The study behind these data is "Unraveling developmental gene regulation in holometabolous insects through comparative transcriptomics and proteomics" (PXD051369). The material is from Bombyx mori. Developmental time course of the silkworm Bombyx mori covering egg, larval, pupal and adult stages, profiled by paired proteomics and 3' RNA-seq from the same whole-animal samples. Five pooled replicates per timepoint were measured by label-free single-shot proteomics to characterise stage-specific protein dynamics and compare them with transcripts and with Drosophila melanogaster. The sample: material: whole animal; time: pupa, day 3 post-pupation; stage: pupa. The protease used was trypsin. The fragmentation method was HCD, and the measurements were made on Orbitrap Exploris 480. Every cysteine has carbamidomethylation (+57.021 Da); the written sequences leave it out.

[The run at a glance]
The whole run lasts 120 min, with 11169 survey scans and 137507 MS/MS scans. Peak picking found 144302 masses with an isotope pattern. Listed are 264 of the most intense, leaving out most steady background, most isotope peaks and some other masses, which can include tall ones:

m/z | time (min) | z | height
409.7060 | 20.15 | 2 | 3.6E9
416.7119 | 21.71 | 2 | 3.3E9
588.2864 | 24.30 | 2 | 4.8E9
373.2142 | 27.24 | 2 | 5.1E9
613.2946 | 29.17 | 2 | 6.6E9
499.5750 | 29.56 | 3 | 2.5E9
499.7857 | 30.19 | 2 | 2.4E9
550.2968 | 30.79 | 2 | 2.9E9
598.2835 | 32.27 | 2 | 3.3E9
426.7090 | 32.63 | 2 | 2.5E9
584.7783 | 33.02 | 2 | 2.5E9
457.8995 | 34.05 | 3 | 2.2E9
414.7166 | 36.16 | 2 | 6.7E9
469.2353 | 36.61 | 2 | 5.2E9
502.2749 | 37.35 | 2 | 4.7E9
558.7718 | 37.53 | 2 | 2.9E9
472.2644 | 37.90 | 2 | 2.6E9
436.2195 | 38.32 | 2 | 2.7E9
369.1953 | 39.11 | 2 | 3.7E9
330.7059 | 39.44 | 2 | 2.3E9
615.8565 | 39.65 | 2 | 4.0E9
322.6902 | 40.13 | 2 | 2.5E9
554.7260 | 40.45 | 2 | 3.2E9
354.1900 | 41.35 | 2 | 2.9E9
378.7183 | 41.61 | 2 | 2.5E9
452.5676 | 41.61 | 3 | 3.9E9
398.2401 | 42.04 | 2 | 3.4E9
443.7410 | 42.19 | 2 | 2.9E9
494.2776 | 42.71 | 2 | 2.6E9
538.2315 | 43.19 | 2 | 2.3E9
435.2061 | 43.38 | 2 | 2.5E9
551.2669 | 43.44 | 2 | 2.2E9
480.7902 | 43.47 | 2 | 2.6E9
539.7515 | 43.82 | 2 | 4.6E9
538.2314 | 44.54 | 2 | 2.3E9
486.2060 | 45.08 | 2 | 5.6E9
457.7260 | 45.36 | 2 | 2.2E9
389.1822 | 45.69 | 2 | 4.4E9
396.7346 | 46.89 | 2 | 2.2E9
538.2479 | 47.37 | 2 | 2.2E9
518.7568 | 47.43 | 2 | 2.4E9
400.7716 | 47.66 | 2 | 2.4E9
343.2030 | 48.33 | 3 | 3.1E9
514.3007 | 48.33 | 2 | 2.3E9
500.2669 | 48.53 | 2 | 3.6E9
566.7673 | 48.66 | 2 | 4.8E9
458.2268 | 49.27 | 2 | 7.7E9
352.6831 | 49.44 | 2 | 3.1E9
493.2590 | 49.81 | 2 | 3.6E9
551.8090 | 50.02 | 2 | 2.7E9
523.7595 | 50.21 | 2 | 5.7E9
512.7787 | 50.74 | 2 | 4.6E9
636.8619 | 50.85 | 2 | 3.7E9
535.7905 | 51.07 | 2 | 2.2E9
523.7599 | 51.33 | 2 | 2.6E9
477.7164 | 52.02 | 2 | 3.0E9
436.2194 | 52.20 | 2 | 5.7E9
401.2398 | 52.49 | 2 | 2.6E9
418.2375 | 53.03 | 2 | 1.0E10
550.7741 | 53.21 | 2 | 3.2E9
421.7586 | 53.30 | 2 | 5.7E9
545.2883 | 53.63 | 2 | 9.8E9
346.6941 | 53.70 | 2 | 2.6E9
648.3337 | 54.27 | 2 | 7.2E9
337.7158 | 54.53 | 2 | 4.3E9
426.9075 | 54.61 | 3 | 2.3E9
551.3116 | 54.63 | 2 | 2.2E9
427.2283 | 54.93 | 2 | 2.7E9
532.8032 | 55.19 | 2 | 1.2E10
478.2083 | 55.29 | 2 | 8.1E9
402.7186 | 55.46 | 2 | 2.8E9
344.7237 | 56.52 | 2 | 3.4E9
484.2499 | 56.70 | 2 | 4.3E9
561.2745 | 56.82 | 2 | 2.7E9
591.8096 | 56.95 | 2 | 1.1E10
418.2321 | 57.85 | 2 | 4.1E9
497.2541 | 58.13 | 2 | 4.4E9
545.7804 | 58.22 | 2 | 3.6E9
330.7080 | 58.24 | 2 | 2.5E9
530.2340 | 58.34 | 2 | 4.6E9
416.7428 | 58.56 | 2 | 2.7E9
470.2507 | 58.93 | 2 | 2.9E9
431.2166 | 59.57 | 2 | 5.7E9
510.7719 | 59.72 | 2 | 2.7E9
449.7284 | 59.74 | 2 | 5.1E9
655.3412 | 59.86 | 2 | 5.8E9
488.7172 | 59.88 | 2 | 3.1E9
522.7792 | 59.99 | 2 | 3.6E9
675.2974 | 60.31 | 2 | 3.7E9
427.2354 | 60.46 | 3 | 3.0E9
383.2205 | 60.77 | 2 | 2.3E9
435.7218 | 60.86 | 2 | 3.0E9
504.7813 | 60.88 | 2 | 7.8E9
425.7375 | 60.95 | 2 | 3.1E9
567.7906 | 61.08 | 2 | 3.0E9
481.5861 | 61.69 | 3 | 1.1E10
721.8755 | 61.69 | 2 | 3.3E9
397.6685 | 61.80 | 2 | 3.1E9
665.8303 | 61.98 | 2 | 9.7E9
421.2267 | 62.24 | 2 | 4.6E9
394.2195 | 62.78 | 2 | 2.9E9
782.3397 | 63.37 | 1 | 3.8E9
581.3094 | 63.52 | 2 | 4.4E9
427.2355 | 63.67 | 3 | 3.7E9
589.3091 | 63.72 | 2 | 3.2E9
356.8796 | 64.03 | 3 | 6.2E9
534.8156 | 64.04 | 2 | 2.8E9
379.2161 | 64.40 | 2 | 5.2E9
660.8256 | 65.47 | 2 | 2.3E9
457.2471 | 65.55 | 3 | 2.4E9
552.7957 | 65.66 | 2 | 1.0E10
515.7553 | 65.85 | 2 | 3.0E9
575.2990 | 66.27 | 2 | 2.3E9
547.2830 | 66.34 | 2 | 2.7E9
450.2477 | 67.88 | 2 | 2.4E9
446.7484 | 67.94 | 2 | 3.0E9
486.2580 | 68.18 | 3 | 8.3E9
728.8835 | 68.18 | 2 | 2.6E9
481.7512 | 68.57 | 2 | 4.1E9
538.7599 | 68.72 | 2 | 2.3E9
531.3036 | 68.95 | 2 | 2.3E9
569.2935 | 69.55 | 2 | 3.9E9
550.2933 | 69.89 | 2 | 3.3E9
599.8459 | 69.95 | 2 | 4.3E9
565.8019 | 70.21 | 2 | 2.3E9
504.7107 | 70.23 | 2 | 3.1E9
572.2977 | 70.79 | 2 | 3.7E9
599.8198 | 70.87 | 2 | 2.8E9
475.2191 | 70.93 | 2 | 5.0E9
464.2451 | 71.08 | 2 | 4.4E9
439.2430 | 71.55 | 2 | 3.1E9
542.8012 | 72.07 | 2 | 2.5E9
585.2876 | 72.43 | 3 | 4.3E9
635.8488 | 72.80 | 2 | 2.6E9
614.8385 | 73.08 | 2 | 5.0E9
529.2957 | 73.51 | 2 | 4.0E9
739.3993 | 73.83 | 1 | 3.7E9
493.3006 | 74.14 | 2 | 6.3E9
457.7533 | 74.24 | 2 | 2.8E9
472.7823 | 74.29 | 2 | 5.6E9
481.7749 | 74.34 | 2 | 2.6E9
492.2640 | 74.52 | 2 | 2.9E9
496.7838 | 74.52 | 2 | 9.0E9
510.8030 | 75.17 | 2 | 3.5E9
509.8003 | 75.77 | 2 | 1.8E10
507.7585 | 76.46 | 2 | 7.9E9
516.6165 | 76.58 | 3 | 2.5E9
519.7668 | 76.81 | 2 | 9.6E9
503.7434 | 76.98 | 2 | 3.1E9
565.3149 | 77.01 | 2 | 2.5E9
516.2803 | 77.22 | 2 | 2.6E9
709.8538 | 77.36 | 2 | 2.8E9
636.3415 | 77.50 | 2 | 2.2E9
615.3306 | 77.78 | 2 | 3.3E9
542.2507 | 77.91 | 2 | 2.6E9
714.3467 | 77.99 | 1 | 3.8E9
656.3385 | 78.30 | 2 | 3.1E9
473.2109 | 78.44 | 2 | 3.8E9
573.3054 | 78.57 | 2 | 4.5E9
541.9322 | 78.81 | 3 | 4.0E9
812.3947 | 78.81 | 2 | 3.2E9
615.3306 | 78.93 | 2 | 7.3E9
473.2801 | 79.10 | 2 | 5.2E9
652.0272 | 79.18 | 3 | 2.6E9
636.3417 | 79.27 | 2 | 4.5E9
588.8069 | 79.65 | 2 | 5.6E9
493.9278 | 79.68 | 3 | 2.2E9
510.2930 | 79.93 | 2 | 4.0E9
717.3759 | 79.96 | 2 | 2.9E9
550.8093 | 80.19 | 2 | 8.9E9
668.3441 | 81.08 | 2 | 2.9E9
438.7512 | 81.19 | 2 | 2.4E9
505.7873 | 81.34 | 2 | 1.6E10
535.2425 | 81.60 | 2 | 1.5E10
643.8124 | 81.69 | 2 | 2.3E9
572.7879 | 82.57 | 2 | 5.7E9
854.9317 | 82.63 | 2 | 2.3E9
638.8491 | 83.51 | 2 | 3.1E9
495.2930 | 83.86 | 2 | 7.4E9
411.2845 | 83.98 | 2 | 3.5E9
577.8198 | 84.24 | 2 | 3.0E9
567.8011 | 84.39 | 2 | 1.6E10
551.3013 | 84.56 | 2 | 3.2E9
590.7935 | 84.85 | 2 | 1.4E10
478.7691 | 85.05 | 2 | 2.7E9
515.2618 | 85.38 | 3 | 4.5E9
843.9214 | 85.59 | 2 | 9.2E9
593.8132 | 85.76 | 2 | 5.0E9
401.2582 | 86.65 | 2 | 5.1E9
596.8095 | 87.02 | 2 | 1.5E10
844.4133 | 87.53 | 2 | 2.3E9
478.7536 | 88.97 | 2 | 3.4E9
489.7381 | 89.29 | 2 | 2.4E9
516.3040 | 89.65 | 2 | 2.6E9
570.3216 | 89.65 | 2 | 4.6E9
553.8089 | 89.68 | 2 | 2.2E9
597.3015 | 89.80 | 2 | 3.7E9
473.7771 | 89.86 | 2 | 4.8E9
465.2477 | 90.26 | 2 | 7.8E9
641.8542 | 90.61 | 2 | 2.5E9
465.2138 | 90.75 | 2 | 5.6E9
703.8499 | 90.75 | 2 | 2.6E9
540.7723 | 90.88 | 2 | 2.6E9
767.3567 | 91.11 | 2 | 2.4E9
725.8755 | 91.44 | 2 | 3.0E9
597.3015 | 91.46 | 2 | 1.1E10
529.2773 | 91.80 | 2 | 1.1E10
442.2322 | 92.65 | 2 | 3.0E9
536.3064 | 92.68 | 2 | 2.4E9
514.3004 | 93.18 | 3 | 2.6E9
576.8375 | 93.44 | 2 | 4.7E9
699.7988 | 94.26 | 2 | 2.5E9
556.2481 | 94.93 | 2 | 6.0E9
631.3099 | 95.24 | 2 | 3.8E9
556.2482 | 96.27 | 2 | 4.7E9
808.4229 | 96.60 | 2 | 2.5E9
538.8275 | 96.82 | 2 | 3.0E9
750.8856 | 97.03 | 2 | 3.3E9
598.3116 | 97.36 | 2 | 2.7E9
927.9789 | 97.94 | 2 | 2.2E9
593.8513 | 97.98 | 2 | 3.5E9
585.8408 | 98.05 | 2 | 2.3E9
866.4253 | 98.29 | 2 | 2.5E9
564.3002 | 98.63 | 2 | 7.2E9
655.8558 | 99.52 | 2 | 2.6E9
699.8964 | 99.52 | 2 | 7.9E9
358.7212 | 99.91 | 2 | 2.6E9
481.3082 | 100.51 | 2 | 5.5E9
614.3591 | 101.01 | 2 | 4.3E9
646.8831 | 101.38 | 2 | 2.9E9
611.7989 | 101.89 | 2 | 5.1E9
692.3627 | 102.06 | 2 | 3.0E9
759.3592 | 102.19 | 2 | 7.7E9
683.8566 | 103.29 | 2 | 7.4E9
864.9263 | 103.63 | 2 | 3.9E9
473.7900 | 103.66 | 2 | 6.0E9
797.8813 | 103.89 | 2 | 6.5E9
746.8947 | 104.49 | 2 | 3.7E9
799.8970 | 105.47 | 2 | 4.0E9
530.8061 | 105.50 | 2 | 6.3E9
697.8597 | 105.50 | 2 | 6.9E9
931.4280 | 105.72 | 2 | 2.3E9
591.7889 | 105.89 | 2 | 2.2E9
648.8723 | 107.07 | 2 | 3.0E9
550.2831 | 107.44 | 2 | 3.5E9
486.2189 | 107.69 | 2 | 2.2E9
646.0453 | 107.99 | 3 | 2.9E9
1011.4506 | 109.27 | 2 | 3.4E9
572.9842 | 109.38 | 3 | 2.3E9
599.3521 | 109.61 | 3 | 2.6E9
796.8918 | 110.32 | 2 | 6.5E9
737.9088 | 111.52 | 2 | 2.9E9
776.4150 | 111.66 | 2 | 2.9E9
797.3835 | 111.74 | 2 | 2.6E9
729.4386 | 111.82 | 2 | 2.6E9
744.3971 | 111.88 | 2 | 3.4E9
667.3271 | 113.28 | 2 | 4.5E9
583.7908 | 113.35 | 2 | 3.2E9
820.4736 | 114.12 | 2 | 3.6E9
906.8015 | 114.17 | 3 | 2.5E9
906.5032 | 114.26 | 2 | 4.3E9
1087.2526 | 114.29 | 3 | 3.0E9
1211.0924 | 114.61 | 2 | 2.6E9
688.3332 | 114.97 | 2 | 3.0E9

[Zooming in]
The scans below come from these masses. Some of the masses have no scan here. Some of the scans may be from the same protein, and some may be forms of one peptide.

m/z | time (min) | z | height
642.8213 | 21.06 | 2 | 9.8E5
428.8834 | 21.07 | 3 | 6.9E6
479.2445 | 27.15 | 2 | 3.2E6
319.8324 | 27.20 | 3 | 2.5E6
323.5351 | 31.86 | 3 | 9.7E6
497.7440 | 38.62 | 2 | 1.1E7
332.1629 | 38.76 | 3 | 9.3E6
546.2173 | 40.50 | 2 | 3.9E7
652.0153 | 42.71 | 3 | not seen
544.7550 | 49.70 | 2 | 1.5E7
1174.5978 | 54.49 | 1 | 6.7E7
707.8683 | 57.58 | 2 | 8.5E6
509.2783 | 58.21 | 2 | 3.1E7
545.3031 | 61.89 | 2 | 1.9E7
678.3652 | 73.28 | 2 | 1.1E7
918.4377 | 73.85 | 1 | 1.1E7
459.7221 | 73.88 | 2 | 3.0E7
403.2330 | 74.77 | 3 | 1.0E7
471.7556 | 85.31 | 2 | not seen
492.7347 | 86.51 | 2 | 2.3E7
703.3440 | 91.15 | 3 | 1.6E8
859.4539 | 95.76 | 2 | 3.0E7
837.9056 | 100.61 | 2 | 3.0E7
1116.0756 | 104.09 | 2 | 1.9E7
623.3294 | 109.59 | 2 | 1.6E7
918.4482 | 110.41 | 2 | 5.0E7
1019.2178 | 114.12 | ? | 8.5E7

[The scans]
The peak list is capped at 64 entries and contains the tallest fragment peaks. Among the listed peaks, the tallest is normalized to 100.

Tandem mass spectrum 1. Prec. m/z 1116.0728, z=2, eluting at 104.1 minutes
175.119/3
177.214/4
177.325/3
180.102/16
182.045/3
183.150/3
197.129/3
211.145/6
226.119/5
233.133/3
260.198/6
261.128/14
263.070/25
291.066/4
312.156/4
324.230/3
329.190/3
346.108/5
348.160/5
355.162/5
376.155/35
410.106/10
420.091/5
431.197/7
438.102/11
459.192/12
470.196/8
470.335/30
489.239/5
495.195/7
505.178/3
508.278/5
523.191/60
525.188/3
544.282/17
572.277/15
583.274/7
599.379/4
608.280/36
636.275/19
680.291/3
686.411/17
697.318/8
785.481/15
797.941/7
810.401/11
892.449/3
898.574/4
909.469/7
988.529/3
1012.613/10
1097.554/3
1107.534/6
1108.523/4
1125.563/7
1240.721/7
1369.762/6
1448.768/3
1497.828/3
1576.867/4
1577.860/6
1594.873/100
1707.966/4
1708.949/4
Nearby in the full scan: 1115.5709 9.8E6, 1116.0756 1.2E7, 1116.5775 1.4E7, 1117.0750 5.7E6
Hits: not identified

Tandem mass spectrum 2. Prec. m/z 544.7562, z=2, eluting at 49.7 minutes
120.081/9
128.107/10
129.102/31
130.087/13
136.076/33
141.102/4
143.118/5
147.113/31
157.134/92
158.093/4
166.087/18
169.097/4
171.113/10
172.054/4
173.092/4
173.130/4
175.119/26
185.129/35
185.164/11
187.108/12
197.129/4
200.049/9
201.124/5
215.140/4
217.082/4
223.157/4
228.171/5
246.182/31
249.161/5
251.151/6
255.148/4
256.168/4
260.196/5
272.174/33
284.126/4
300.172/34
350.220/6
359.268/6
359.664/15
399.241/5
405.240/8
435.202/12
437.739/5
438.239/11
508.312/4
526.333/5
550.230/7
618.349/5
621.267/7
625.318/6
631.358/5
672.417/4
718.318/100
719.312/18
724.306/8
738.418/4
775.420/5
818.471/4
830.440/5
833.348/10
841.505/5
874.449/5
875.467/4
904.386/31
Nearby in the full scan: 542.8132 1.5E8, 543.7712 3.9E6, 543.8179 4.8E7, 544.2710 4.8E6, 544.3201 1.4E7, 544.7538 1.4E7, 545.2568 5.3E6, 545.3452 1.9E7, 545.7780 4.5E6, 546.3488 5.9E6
Hits: {"AIADPADMER": 0.99}
Peak identities: y6 at 718.318, a2 at 157.134, b2 at 185.129, y8 at 904.386, y1 at 175.119, y6(2+) at 359.664, y3 at 435.202, y7 at 833.348, y5 at 621.267, y4 at 550.230, a3 at 228.171, b3 at 256.168, internal PA-CO at 141.102, internal PA at 169.097, internal ADP at 284.126, y1-NH3 at 158.093

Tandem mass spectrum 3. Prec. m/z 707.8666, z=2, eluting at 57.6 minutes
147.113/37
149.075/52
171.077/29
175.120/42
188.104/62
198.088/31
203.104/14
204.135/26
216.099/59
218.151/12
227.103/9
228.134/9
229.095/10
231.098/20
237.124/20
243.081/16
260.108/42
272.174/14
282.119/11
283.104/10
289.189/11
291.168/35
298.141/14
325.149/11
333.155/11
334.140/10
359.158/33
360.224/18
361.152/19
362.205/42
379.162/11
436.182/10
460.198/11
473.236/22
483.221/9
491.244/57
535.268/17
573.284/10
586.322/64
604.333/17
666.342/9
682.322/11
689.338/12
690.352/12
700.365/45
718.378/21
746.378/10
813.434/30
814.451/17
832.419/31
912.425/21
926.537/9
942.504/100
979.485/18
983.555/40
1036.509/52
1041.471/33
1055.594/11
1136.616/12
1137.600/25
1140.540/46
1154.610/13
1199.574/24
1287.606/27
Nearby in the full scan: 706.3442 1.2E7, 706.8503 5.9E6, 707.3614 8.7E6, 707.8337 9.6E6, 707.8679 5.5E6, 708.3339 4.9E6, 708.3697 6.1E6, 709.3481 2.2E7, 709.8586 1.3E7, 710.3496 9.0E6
Hits: {"TEQLPVQVQESR as its M+1 isotope": 0.45, "other": 0.55}
Peak identities: y8 at 942.504, y1 at 175.120, b3 at 359.158, b2 at 231.098, a2 at 203.104, y9 at 1055.594, y6 at 746.378

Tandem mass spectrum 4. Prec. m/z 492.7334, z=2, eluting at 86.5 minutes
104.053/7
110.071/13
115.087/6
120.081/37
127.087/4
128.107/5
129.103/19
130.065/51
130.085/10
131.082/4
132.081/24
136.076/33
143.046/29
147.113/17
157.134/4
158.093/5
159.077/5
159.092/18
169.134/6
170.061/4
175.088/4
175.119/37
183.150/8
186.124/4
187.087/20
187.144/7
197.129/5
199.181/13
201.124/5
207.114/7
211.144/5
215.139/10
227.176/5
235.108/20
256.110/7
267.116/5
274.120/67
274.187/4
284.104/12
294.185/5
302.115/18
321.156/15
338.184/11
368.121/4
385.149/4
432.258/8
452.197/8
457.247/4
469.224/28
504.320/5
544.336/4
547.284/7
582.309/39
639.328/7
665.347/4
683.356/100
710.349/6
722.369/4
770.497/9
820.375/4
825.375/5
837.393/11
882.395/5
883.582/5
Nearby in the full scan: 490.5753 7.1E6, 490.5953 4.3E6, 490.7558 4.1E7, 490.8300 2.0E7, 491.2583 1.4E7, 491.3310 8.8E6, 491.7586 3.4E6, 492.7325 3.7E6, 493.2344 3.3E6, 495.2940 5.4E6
Hits: {"DWTLMYR": 0.95}
Peak identities: y5 at 683.356, a2 at 274.120, y4 at 582.309, y1 at 175.119, immonium Y at 136.076, y3 at 469.224, b2 at 302.115, immonium W at 159.092, y2-NH3 at 321.156, b2-H2O at 284.104, y2 at 338.184, internal TL at 215.139, y3-NH3 at 452.197, internal TL-CO at 187.144, immonium M at 104.053, internal TL-H2O at 197.129, y1-NH3 at 158.093, y5-H2O at 665.347, b3-H2O at 385.149

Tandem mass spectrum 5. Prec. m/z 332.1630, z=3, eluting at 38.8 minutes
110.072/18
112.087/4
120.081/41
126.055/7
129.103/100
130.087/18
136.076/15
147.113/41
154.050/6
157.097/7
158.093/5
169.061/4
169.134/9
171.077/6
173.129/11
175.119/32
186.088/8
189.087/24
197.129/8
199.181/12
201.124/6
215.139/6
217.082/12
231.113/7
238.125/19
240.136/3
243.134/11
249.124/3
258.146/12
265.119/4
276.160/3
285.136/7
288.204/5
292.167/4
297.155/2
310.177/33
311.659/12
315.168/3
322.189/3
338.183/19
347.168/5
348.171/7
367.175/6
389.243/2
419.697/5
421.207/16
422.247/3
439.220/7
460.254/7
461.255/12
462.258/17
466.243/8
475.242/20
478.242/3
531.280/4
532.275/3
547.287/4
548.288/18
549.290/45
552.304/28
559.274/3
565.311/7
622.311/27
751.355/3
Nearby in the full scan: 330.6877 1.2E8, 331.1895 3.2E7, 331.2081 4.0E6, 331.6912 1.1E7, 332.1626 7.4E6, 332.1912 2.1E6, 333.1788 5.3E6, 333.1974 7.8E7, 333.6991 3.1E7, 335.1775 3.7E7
Hits: {"GVSEFHYR": 0.99}
Peak identities: a2 at 129.103, immonium F at 120.081, y1 at 175.119, y4 at 622.311, internal SE-CO at 189.087, y3 at 475.242, y3(2+) at 238.125, y2 at 338.183, immonium H at 110.072, immonium Y at 136.076, internal SE at 217.082, y4(2+) at 311.659, internal FH at 285.136, b2 at 157.097, y5-H2O(2+) at 367.175, y1-NH3 at 158.093, y6(2+) at 419.697, immonium R-NH3 at 112.087, y5 at 751.355

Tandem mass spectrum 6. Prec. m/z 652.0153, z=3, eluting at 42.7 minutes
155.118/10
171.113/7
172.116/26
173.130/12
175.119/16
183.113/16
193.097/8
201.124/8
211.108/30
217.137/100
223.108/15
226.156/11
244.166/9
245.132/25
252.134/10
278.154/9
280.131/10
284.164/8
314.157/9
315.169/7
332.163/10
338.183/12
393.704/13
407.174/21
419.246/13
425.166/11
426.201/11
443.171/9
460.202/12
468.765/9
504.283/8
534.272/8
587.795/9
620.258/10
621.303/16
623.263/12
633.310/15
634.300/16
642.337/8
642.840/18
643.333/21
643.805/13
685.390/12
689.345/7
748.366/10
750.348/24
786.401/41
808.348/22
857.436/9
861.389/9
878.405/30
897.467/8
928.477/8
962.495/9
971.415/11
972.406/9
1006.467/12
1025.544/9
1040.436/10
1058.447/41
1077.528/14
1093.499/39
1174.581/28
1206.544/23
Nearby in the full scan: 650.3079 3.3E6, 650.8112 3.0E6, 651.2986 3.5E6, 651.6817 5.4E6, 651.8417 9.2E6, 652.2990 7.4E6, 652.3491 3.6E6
Hits: {"KPSVTATPATAAAPSGPTAEK as its M+1 isotope": 0.85, "other": 0.15}
Peak identities: y8 at 786.401, y8(2+) at 393.704, b7 at 685.390, b2 at 226.156, b10-H2O(2+) at 468.765, y9 at 857.436, b6-NH3(2+) at 284.164, y10 at 928.477, b11-H2O(2+) at 504.283, y7 at 689.345

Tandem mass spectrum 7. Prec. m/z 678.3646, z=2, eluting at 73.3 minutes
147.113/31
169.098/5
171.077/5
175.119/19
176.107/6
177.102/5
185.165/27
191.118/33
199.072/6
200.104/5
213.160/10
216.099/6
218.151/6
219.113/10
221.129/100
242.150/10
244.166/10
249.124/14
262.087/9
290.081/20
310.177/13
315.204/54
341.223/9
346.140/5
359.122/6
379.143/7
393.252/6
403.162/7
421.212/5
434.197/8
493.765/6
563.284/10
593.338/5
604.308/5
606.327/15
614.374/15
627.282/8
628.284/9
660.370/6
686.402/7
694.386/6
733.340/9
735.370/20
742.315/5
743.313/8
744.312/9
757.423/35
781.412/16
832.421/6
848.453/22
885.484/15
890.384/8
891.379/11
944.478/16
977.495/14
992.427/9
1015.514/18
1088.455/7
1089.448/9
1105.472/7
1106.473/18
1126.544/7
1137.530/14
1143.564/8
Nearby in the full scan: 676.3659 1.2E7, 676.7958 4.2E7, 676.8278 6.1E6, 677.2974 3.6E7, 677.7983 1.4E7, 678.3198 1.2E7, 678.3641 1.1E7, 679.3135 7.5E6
Hits: {"VLQAYSTAEFVK": 0.99}
Peak identities: y1 at 147.113, a2 at 185.165, y9 at 1015.514, y8 at 944.478, y7 at 781.412, y10-H2O(2+) at 563.284, b2 at 213.160, b3 at 341.223, y10 at 1143.564, y10-NH3 at 1126.544, y6 at 694.386, y3 at 393.252, y5 at 593.338
Probably mixed in: AFCEIESGFPAK/2 at m/z 678.32, with y2 at 218.151, b2 at 219.113, y3 at 315.204, b3 at 379.143, y6 at 606.327, y7 at 735.370, y8 at 848.453, y9 at 977.495, y10 at 1137.530

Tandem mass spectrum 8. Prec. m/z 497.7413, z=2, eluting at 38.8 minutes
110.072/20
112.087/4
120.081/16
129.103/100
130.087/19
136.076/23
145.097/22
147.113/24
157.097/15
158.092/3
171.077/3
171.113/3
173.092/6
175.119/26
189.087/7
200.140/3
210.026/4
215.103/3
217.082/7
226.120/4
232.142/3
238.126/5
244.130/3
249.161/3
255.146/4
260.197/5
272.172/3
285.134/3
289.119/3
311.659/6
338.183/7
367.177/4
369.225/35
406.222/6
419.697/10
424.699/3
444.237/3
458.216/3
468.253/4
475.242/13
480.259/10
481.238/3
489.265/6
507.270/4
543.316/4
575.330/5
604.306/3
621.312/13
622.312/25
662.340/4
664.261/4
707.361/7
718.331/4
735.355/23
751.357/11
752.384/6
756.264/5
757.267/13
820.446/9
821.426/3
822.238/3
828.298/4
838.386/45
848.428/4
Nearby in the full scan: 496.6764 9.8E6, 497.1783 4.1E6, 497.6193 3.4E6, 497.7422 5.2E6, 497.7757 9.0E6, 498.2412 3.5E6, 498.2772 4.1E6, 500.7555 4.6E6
The same neutral mass as scan 5, in a different charge state and at about the same time. Shared peaks include scan 5's b2, y1, y2, y3, y4, y4(2+), y5 and y6(2+).
Hits: {"GVSEFHYR": 0.99}
Peak identities: a2 at 129.103, y6 at 838.386, y1 at 175.119, y4 at 622.312, immonium Y at 136.076, immonium H at 110.072, immonium F at 120.081, b2 at 157.097, y3 at 475.242, y5 at 751.357, y6(2+) at 419.697, y2 at 338.183, internal SE at 217.082, internal SE-CO at 189.087, y4(2+) at 311.659, y5-H2O(2+) at 367.177, b3-H2O at 226.120, immonium R-NH3 at 112.087, b3 at 244.130, y1-NH3 at 158.092, internal FH at 285.134, y3-NH3 at 458.216

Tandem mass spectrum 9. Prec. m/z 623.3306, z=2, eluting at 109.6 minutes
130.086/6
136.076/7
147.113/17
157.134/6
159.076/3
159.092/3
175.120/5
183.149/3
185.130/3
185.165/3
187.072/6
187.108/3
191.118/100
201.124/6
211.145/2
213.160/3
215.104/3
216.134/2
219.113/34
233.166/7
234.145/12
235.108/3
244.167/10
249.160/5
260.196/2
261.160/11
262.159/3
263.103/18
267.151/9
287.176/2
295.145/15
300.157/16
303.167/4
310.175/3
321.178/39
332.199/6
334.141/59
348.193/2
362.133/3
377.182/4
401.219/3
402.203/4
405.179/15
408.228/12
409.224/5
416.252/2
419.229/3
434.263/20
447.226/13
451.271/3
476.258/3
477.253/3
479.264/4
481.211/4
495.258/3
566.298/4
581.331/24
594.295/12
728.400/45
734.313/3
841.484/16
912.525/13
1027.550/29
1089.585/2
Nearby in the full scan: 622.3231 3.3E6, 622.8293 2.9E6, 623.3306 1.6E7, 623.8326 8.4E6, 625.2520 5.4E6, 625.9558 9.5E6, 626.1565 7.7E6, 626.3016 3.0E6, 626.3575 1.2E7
Hits: {"AFDAIFFISSK": 0.99}
Peak identities: a2 at 191.118, b3 at 334.141, y6 at 728.400, y3 at 321.178, b2 at 219.113, y9 at 1027.550, y5 at 581.331, y4 at 434.263, internal FD at 263.103, y1 at 147.113, y7 at 841.484, internal DAI at 300.157, internal FF at 295.145, b4 at 405.179, y8 at 912.525, internal FDAI at 447.226, y2 at 234.145, internal IFF at 408.228, internal IF at 261.160, internal FF-CO at 267.151, internal IF-CO at 233.166, y1-NH3 at 130.086, internal IS at 201.124, internal DA at 187.072, internal AI-CO at 157.134, internal AIF at 332.199, a4 at 377.182, y3-H2O at 303.167, internal AIFF at 479.264, internal AI at 185.130, internal FD-CO at 235.108, internal DA-CO at 159.076, internal FFIS at 495.258, internal FIS at 348.193, y2-H2O at 216.134, y4-H2O at 416.252

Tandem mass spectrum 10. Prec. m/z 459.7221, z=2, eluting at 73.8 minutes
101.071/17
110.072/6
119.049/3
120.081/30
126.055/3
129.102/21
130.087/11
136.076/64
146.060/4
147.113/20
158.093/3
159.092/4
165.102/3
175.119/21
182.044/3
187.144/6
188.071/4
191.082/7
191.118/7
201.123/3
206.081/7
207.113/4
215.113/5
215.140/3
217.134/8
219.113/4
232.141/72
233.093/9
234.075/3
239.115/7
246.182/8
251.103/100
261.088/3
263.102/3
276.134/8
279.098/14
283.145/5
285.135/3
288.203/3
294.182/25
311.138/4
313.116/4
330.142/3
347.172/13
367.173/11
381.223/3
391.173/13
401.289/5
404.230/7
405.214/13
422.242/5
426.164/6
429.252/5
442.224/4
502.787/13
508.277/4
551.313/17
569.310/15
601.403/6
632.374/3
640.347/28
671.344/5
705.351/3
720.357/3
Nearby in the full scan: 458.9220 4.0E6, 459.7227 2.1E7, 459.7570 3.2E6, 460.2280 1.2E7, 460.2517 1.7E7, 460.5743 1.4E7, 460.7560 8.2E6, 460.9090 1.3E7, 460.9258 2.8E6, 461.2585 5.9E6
Hits: {"DYAFQFK": 0.90}
Peak identities: a2 at 251.103, immonium Y at 136.076, immonium F at 120.081, y5 at 640.347, y2 at 294.182, y1-H2O at 129.102, y1 at 147.113, immonium Q at 101.071, y4 at 569.310, b2 at 279.098, internal AFQ at 347.172, y3-NH3 at 405.214, y1-NH3 at 130.087, internal FQ at 276.134, y3-H2O at 404.230, internal AF-CO at 191.118, y3 at 422.242, internal AF at 219.113, b2-H2O at 261.088

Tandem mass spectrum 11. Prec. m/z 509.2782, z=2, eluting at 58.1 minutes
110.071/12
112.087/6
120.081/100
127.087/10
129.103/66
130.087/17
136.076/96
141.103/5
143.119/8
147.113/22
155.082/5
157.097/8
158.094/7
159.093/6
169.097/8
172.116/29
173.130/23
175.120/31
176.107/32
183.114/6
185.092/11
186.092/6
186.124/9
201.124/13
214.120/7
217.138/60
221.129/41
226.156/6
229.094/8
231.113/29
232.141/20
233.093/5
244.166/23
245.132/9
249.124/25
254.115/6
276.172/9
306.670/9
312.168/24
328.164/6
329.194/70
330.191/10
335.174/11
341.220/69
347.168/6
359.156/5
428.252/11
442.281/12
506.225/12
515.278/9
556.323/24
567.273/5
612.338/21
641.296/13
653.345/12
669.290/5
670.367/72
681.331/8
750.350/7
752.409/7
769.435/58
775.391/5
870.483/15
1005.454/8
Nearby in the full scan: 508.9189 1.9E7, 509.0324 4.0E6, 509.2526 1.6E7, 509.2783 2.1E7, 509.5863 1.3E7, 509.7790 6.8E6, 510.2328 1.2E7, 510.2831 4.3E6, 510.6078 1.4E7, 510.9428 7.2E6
Hits: {"FTVNNIPGR": 0.99}
Peak identities: immonium F at 120.081, y6 at 670.367, y3 at 329.194, y7 at 769.435, a2 at 221.129, y1 at 175.120, b2-H2O at 231.113, b2 at 249.124, y5 at 556.323, y3-NH3 at 312.168, internal TV-CO at 173.130, y2 at 232.141, y8 at 870.483, internal TV at 201.124, y4 at 442.281, y6-NH3 at 653.345, internal PG-CO at 127.087, internal VN-CO at 186.124, internal NN at 229.094, y1-NH3 at 158.094, internal VN at 214.120, y7-NH3 at 752.409, internal VNN at 328.164, immonium R-NH3 at 112.087, internal TV-H2O at 183.114, internal PG at 155.082
Probably mixed in: MIFKDDYPSSPPK/3 at m/z 508.92, with y1 at 147.113, y2 at 244.166, b2 at 245.132, y3 at 341.220, y4 at 428.252, y6 at 612.338, b6 at 750.350, y9 at 1005.454

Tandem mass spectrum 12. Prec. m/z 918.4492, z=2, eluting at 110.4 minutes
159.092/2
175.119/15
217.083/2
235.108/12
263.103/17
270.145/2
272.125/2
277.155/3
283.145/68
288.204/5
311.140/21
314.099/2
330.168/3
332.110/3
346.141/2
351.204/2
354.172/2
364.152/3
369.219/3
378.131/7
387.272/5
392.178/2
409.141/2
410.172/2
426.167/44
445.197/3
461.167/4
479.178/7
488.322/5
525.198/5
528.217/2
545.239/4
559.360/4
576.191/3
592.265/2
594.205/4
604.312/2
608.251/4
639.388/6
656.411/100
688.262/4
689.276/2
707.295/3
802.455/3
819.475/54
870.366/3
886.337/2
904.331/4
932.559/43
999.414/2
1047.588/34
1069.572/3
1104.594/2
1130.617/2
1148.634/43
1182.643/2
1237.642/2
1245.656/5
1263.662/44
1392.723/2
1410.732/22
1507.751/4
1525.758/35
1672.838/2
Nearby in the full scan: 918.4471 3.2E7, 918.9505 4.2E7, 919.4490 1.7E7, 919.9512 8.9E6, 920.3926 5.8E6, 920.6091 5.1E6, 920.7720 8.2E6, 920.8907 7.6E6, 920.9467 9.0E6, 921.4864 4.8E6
Hits: {"YFDFDTDLYPATVIR": 0.99}
Peak identities: y6 at 656.411, a2 at 283.145, y7 at 819.475, b3 at 426.167, y11 at 1263.662, y10 at 1148.634, y8 at 932.559, y13 at 1525.758, y9 at 1047.588, y12 at 1410.732, b2 at 311.140, internal FD at 263.103, y1 at 175.119, internal FD-CO at 235.108, internal DFDT at 479.178, internal DFD at 378.131, y6-NH3 at 639.388, y2 at 288.204, y3 at 387.272, internal FDFD at 525.198, y4 at 488.322, y11-H2O at 1245.656, b7 at 904.331, b5 at 688.262, y5 at 559.360, y13-H2O at 1507.751, internal DTD at 332.110, internal DTDL at 445.197, internal TDL at 330.168, y7-NH3 at 802.455, internal FDT at 364.152, internal LY at 277.155, y12-H2O at 1392.723, internal DTD-H2O at 314.099, internal PAT at 270.145, y14 at 1672.838, internal DT at 217.083, internal FDF at 410.172, y10-H2O at 1130.617, b8-H2O at 999.414, internal FDT-H2O at 346.141

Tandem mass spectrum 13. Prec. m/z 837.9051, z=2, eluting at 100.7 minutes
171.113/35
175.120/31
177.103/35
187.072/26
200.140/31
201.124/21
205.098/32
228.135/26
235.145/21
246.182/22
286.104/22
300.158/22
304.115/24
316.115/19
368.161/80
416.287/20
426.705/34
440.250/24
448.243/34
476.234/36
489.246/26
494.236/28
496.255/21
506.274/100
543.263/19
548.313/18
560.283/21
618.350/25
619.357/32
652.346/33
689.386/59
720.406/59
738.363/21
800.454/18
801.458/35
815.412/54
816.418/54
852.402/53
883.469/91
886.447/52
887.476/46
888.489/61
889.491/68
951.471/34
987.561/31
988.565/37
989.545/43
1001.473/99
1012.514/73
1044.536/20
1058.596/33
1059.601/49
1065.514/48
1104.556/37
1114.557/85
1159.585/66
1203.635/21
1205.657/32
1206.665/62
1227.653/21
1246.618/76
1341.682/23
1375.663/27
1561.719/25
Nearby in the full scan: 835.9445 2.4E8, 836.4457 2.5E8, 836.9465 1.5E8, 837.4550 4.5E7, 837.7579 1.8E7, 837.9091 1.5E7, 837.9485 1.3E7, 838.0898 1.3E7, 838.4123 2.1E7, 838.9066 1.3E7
Hits: {"IGEESFEYTLPSFR": 0.99}
Peak identities: y4 at 506.274, y7 at 883.469, y10 at 1246.618, y8 at 1012.514, y9 at 1159.585, y6 at 720.406, b2 at 171.113, y5 at 619.357, y1 at 175.120, y11 at 1375.663, y4-NH3 at 489.246, y13 at 1561.719, b3 at 300.158, internal GEE at 316.115

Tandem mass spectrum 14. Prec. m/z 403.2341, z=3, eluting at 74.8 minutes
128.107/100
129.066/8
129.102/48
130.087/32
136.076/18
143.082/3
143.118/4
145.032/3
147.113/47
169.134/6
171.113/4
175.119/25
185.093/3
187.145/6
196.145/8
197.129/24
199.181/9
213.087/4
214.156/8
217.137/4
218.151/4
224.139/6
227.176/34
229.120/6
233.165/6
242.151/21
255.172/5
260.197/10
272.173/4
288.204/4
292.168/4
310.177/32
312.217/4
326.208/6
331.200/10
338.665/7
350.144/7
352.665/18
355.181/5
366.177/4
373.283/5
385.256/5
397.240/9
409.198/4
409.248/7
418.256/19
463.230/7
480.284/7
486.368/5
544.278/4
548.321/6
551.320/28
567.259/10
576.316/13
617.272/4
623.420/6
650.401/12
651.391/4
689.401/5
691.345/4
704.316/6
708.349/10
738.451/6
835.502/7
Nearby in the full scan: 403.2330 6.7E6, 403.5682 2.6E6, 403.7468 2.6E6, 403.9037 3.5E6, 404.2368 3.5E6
Hits: {"QIMPDHLLIK": 0.99}
Peak identities: y1-H2O at 129.102, y1 at 147.113, y1-NH3 at 130.087, b2 at 242.151, y7(2+) at 418.256, b6-H2O(2+) at 352.665, internal PDHLL at 576.316, b5-H2O at 567.259, y2 at 260.197, a2 at 214.156, y7-H2O(2+) at 409.248, y7 at 835.502, internal PDH at 350.144, internal PDHL at 463.230, b6-H2O at 704.316, y6 at 738.451, b2-H2O at 224.139, y5 at 623.420, y3(2+) at 187.145, b3-H2O at 355.181, internal PDHLLI at 689.401, y3 at 373.283, y4 at 486.368, internal DHL at 366.177, y5(2+) at 312.217

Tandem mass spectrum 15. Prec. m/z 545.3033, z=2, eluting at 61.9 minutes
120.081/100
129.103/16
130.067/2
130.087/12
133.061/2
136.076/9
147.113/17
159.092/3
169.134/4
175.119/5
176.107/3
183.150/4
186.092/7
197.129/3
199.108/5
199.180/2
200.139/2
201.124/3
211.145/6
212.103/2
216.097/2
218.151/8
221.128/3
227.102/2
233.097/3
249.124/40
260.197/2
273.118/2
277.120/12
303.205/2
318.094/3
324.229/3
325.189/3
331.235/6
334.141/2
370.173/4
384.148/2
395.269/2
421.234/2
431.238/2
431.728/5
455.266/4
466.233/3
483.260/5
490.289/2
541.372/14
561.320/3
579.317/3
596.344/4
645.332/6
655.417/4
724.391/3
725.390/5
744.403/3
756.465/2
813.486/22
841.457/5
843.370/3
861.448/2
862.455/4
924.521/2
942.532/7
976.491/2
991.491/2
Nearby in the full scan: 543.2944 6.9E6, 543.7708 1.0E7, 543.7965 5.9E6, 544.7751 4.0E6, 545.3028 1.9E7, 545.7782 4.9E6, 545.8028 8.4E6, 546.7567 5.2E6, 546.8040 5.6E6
Hits: {"FEGTNPLIAK": 0.99}
Peak identities: immonium F at 120.081, a2 at 249.124, y8 at 813.486, y1 at 147.113, y1-H2O at 129.103, y5 at 541.372, b2 at 277.120, y1-NH3 at 130.087, y2 at 218.151, y9 at 942.532, y3 at 331.235, internal PL at 211.145, internal GTNP at 370.173, y6 at 655.417, internal PL-CO at 183.150, internal PLI at 324.229, y2-NH3 at 201.124, internal NPL at 325.189, y2-H2O at 200.139, y9-H2O at 924.521, internal GTN at 273.118, internal NP at 212.103, internal PLIA at 395.269, y7 at 756.465, internal TN at 216.097, b3 at 334.141

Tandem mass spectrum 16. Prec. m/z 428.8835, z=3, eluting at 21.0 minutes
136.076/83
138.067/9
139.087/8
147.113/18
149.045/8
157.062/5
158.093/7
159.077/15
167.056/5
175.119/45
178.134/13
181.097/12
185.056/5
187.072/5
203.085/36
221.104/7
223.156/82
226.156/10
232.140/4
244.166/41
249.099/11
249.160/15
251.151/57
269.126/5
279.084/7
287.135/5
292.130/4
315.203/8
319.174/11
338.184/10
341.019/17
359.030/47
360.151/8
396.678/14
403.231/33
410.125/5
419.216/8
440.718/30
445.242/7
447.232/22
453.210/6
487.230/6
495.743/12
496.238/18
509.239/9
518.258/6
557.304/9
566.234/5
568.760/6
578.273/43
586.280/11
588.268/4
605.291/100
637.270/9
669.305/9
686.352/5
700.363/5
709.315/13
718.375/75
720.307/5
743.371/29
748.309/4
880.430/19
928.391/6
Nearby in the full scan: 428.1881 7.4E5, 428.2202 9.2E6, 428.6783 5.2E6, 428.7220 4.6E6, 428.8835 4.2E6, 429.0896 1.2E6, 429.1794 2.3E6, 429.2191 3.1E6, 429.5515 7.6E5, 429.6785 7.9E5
Hits: {"LYQHGEGGQAPK": 0.99}
Peak identities: immonium Y at 136.076, y2 at 244.166, y9(2+) at 440.718, y8 at 743.371, y9 at 880.430, y10-NH3(2+) at 496.238, y1 at 147.113, a2 at 249.160, y10-H2O(2+) at 495.743, y11(2+) at 586.280, y2-H2O at 226.156, y6 at 557.304, y3 at 315.203, y7 at 686.352
Probably mixed in: HLSDVER/2 at m/z 428.22, with y1 at 175.119, b2 at 251.151, b3 at 338.184, y3 at 403.231, b4 at 453.210, y4 at 518.258, y5 at 605.291, y6 at 718.375

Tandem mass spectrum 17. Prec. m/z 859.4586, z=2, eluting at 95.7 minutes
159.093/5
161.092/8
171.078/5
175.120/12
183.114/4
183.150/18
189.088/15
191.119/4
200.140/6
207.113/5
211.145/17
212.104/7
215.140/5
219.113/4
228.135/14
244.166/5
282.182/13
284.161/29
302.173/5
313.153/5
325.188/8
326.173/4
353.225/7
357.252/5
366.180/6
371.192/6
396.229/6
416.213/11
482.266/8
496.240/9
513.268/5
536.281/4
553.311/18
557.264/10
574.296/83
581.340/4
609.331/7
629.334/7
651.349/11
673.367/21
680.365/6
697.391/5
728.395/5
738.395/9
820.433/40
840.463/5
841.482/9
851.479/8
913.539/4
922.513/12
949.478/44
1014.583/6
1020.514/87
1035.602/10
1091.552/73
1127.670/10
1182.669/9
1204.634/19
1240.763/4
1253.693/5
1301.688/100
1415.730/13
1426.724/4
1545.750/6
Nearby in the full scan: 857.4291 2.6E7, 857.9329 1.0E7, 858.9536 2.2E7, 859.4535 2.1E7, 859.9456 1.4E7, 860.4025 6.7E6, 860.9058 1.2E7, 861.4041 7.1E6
Hits: {"STLNPLAAEFVPSQSR as its M+1 isotope": 0.90}
Peak identities: y12 at 1301.688, y9 at 1020.514, y5 at 574.296, y10 at 1091.552, y8 at 949.478, y7 at 820.433, b3-H2O at 284.161, y6 at 673.367, y11 at 1204.634, internal PL-CO at 183.150, internal PL at 211.145, b2 at 189.088, internal LN at 228.135, internal PLA at 282.182, y13 at 1415.730, y1 at 175.120, y12(2+) at 651.349, b4 at 416.213, y5-NH3 at 557.264, b5-NH3 at 496.240, a2 at 161.092, internal PLAAE at 482.266, internal LNP at 325.188, internal NP at 212.104, b6-NH3 at 609.331, internal PLAAEF at 629.334, internal LN-CO at 200.140, b7-NH3 at 680.365, internal NPLA at 396.229, b2-H2O at 171.078, internal TL at 215.140, b7 at 697.391, internal PSQ at 313.153, b3 at 302.173, b5 at 513.268

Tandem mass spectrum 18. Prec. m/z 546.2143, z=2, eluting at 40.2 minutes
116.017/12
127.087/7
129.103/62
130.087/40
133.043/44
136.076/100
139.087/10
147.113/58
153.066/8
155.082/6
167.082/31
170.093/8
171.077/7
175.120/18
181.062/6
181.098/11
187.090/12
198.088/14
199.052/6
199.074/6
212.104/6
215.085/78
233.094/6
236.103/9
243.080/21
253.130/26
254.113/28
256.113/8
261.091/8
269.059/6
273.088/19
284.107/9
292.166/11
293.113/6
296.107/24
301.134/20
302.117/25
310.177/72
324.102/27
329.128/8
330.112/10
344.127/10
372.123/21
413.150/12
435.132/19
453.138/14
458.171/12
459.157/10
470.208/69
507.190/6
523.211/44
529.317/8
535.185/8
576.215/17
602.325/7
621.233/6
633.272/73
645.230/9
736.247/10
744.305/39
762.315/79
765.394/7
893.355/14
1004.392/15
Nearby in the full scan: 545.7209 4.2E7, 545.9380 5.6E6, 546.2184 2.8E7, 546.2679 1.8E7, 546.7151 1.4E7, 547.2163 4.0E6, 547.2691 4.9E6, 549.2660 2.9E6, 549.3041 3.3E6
Hits: unknown

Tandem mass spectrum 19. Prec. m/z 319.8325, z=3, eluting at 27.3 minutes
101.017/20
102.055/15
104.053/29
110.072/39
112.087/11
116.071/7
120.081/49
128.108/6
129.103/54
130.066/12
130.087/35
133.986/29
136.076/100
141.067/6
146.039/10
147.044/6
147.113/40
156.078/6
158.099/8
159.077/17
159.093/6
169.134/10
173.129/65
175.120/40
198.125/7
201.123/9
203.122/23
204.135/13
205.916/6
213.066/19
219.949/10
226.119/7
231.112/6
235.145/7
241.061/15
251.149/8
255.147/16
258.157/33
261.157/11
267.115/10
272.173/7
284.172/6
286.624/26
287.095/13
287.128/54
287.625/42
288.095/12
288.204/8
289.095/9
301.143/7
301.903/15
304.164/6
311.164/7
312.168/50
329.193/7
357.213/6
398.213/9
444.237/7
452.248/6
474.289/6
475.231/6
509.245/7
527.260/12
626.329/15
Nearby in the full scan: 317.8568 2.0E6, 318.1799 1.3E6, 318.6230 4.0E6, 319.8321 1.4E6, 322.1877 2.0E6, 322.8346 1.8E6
Hits: {"SLMVEHNK": 0.99}
Peak identities: a2 at 173.129, y1-H2O at 129.103, y1 at 147.113, immonium H at 110.072, y1-NH3 at 130.087, immonium M at 104.053, y5 at 626.329, immonium E at 102.055, y4 at 527.260, y2 at 261.157, y3 at 398.213, b2 at 201.123, y4-H2O at 509.245

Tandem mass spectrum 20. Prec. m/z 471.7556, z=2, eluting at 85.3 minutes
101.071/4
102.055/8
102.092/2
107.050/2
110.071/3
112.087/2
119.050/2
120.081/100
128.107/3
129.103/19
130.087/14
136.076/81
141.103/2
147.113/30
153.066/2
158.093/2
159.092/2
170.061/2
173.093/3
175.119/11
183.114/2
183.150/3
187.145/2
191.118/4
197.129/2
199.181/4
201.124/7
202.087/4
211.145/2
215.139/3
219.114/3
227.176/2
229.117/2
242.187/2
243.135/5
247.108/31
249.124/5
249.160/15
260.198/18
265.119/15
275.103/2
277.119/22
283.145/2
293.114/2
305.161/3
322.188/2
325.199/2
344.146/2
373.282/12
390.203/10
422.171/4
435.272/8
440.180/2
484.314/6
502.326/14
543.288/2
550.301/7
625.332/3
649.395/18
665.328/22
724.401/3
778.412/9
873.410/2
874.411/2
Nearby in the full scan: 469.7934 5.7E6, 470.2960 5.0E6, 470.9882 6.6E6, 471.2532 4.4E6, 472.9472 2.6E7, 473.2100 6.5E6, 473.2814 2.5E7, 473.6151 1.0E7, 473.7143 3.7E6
Hits: {"EYFELLK as its M+1 isotope": 0.98}
Peak identities: immonium F at 120.081, immonium Y at 136.076, y1 at 147.113, internal FE at 277.119, y1-H2O at 129.103, y2 at 260.198, y5 at 649.395, a2 at 265.119, y1-NH3 at 130.087, y4 at 502.326, y3 at 373.282, internal FEL at 390.203, a1 at 102.055, y4-H2O at 484.314, internal EL at 243.135, internal FE-CO at 249.124, internal LL-CO at 199.181, b3-H2O at 422.171, internal EL-CO at 215.139, b2-H2O at 275.103, y2-H2O at 242.187, internal LL at 227.176, b3 at 440.180, y5(2+) at 325.199, b2 at 293.114

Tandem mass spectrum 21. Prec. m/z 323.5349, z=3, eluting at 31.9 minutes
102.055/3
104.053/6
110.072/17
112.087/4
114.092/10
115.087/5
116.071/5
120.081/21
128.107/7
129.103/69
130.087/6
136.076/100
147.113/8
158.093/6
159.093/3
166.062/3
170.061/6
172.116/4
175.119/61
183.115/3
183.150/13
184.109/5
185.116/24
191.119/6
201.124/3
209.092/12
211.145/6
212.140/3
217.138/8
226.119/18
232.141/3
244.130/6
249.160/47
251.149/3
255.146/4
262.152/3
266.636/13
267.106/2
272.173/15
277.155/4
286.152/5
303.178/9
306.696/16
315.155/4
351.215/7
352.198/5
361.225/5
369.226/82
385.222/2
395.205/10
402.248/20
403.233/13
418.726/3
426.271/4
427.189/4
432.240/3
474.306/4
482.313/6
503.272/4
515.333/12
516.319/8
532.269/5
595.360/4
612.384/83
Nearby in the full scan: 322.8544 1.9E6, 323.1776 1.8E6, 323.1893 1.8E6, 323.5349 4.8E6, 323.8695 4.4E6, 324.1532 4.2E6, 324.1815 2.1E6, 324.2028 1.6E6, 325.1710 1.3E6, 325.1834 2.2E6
Hits: {"IDKPIVQR": 0.99}
Peak identities: y5 at 612.384, y1 at 175.119, y3 at 402.248, y5(2+) at 306.696, y4 at 515.333, y2 at 303.178, y1-NH3 at 158.093, y2-NH3 at 286.152, y5-NH3 at 595.360, immonium R-NH3 at 112.087, a2 at 201.124, y3-NH3 at 385.222

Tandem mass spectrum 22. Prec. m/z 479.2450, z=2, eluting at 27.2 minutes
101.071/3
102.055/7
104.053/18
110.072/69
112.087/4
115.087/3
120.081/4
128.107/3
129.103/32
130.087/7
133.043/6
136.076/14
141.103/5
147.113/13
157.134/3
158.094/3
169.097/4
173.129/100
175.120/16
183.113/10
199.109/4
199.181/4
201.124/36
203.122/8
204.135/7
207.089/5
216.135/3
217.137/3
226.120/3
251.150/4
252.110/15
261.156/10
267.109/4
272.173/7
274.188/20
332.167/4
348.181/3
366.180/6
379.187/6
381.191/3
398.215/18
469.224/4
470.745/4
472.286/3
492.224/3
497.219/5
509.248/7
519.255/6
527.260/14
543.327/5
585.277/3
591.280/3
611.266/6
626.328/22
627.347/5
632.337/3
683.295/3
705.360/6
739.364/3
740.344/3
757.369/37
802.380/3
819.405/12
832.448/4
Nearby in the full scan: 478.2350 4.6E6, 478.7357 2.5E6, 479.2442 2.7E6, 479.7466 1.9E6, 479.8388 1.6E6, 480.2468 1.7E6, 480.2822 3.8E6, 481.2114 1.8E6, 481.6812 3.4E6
The same neutral mass as scan 19, at another charge and at about the same time. Shared peaks include that scan's b2, y1, y2, y3, y4 and y5.
Hits: {"SLMVEHNK": 0.99}
Peak identities: a2 at 173.129, immonium H at 110.072, y6 at 757.369, b2 at 201.124, y1-H2O at 129.103, y5 at 626.328, immonium M at 104.053, y3 at 398.215, internal HN at 252.110, y4 at 527.260, y1 at 147.113, b2-H2O at 183.113, y2 at 261.156, y1-NH3 at 130.087, immonium E at 102.055, y4-H2O at 509.248, y6(2+) at 379.187, internal VEH at 366.180, internal MVEH at 497.219, internal EH at 267.109, b3 at 332.167, y6-NH3 at 740.344, y3-NH3 at 381.191, y6-H2O at 739.364

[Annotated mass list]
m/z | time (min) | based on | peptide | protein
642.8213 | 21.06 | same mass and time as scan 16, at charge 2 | LYQHGEGGQAPK | Uncharacterized protein (A0A8R2DPM7)
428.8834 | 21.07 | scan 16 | LYQHGEGGQAPK | Uncharacterized protein (A0A8R2DPM7)
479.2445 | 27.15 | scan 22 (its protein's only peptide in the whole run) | SLMVEHNK | Glucosamine-6-phosphate isomerase (A0A8R2ANB0) (rests on one peptide)
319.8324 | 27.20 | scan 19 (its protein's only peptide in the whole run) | SLMVEHNK | Glucosamine-6-phosphate isomerase (A0A8R2ANB0) (rests on one peptide)
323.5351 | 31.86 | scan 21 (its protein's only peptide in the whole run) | IDKPIVQR | Ataxin-2 C-terminal domain-containing protein (A0A8R2AFE3) (rests on one peptide)
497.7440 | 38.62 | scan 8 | GVSEFHYR | Uncharacterized protein (A0A8R2DPM7)
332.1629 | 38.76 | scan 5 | GVSEFHYR | Uncharacterized protein (A0A8R2DPM7)
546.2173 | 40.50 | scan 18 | unassigned | -
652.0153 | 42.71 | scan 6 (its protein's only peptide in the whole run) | KPSVTATPATAAAPSGPTAEK as its M+1 isotope | Ataxin-2 C-terminal domain-containing protein (A0A8R2AFE3) (rests on one peptide)
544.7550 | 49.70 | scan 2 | AIADPADMER | Uncharacterized protein (A0A8R2DPM7)
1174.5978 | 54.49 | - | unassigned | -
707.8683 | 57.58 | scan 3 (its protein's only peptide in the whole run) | TEQLPVQVQESR as its M+1 isotope (only a guess) | Ataxin-2 C-terminal domain-containing protein (A0A8R2AFE3), if the peptide is right (rests on one peptide)
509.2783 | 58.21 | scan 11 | FTVNNIPGR | Uncharacterized protein (A0A8R2DPM7)
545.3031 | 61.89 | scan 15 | FEGTNPLIAK | sphingomyelin phosphodiesterase (A0A8R2C6Z7)
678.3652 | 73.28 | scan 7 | VLQAYSTAEFVK | sphingomyelin phosphodiesterase (A0A8R2C6Z7)
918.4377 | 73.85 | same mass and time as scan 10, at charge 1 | DYAFQFK | Uncharacterized protein (A0A8R2DPM7)
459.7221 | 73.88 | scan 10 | DYAFQFK | Uncharacterized protein (A0A8R2DPM7)
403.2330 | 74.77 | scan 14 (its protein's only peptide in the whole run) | QIMPDHLLIK | Transmembrane protein 115 (A0A8R1WI32) (rests on one peptide)
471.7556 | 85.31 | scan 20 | EYFELLK as its M+1 isotope | Uncharacterized protein (A0A8R2DPM7)
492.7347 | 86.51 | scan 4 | DWTLMYR | Uncharacterized protein (A0A8R2DPM7)
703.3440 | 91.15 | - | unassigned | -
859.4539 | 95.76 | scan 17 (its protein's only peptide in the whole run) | STLNPLAAEFVPSQSR as its M+1 isotope | Ataxin-2 C-terminal domain-containing protein (A0A8R2AFE3) (rests on one peptide)
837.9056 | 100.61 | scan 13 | IGEESFEYTLPSFR | Uncharacterized protein (A0A8R2DPM7)
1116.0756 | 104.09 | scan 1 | unassigned | -
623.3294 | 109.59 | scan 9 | AFDAIFFISSK | Uncharacterized protein (A0A8R2DPM7)
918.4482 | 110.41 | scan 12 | YFDFDTDLYPATVIR | Uncharacterized protein (A0A8R2DPM7)
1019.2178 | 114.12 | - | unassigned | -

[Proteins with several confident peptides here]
- Scans 2, 4, 5, 8, 9, 10, 11, 12, 13, 16 and 20: 10 peptides of Uncharacterized protein (A0A8R2DPM7). These scans cover residues 73-82, 92-102, 206-220, 230-236, 255-268, 277-283, 333-351 and 386-402 of its 426 residues.
- Scans 6, 17 and 21: 3 peptides of Ataxin-2 C-terminal domain-containing protein (A0A8R2AFE3). These scans cover residues 159-174, 346-366 and 391-398 of its 403 residues. Scan 3 may belong here too.
- Scans 7 and 15: 2 peptides of sphingomyelin phosphodiesterase (A0A8R2C6Z7). These scans cover residues 176-187 and 228-237 of its 435 residues.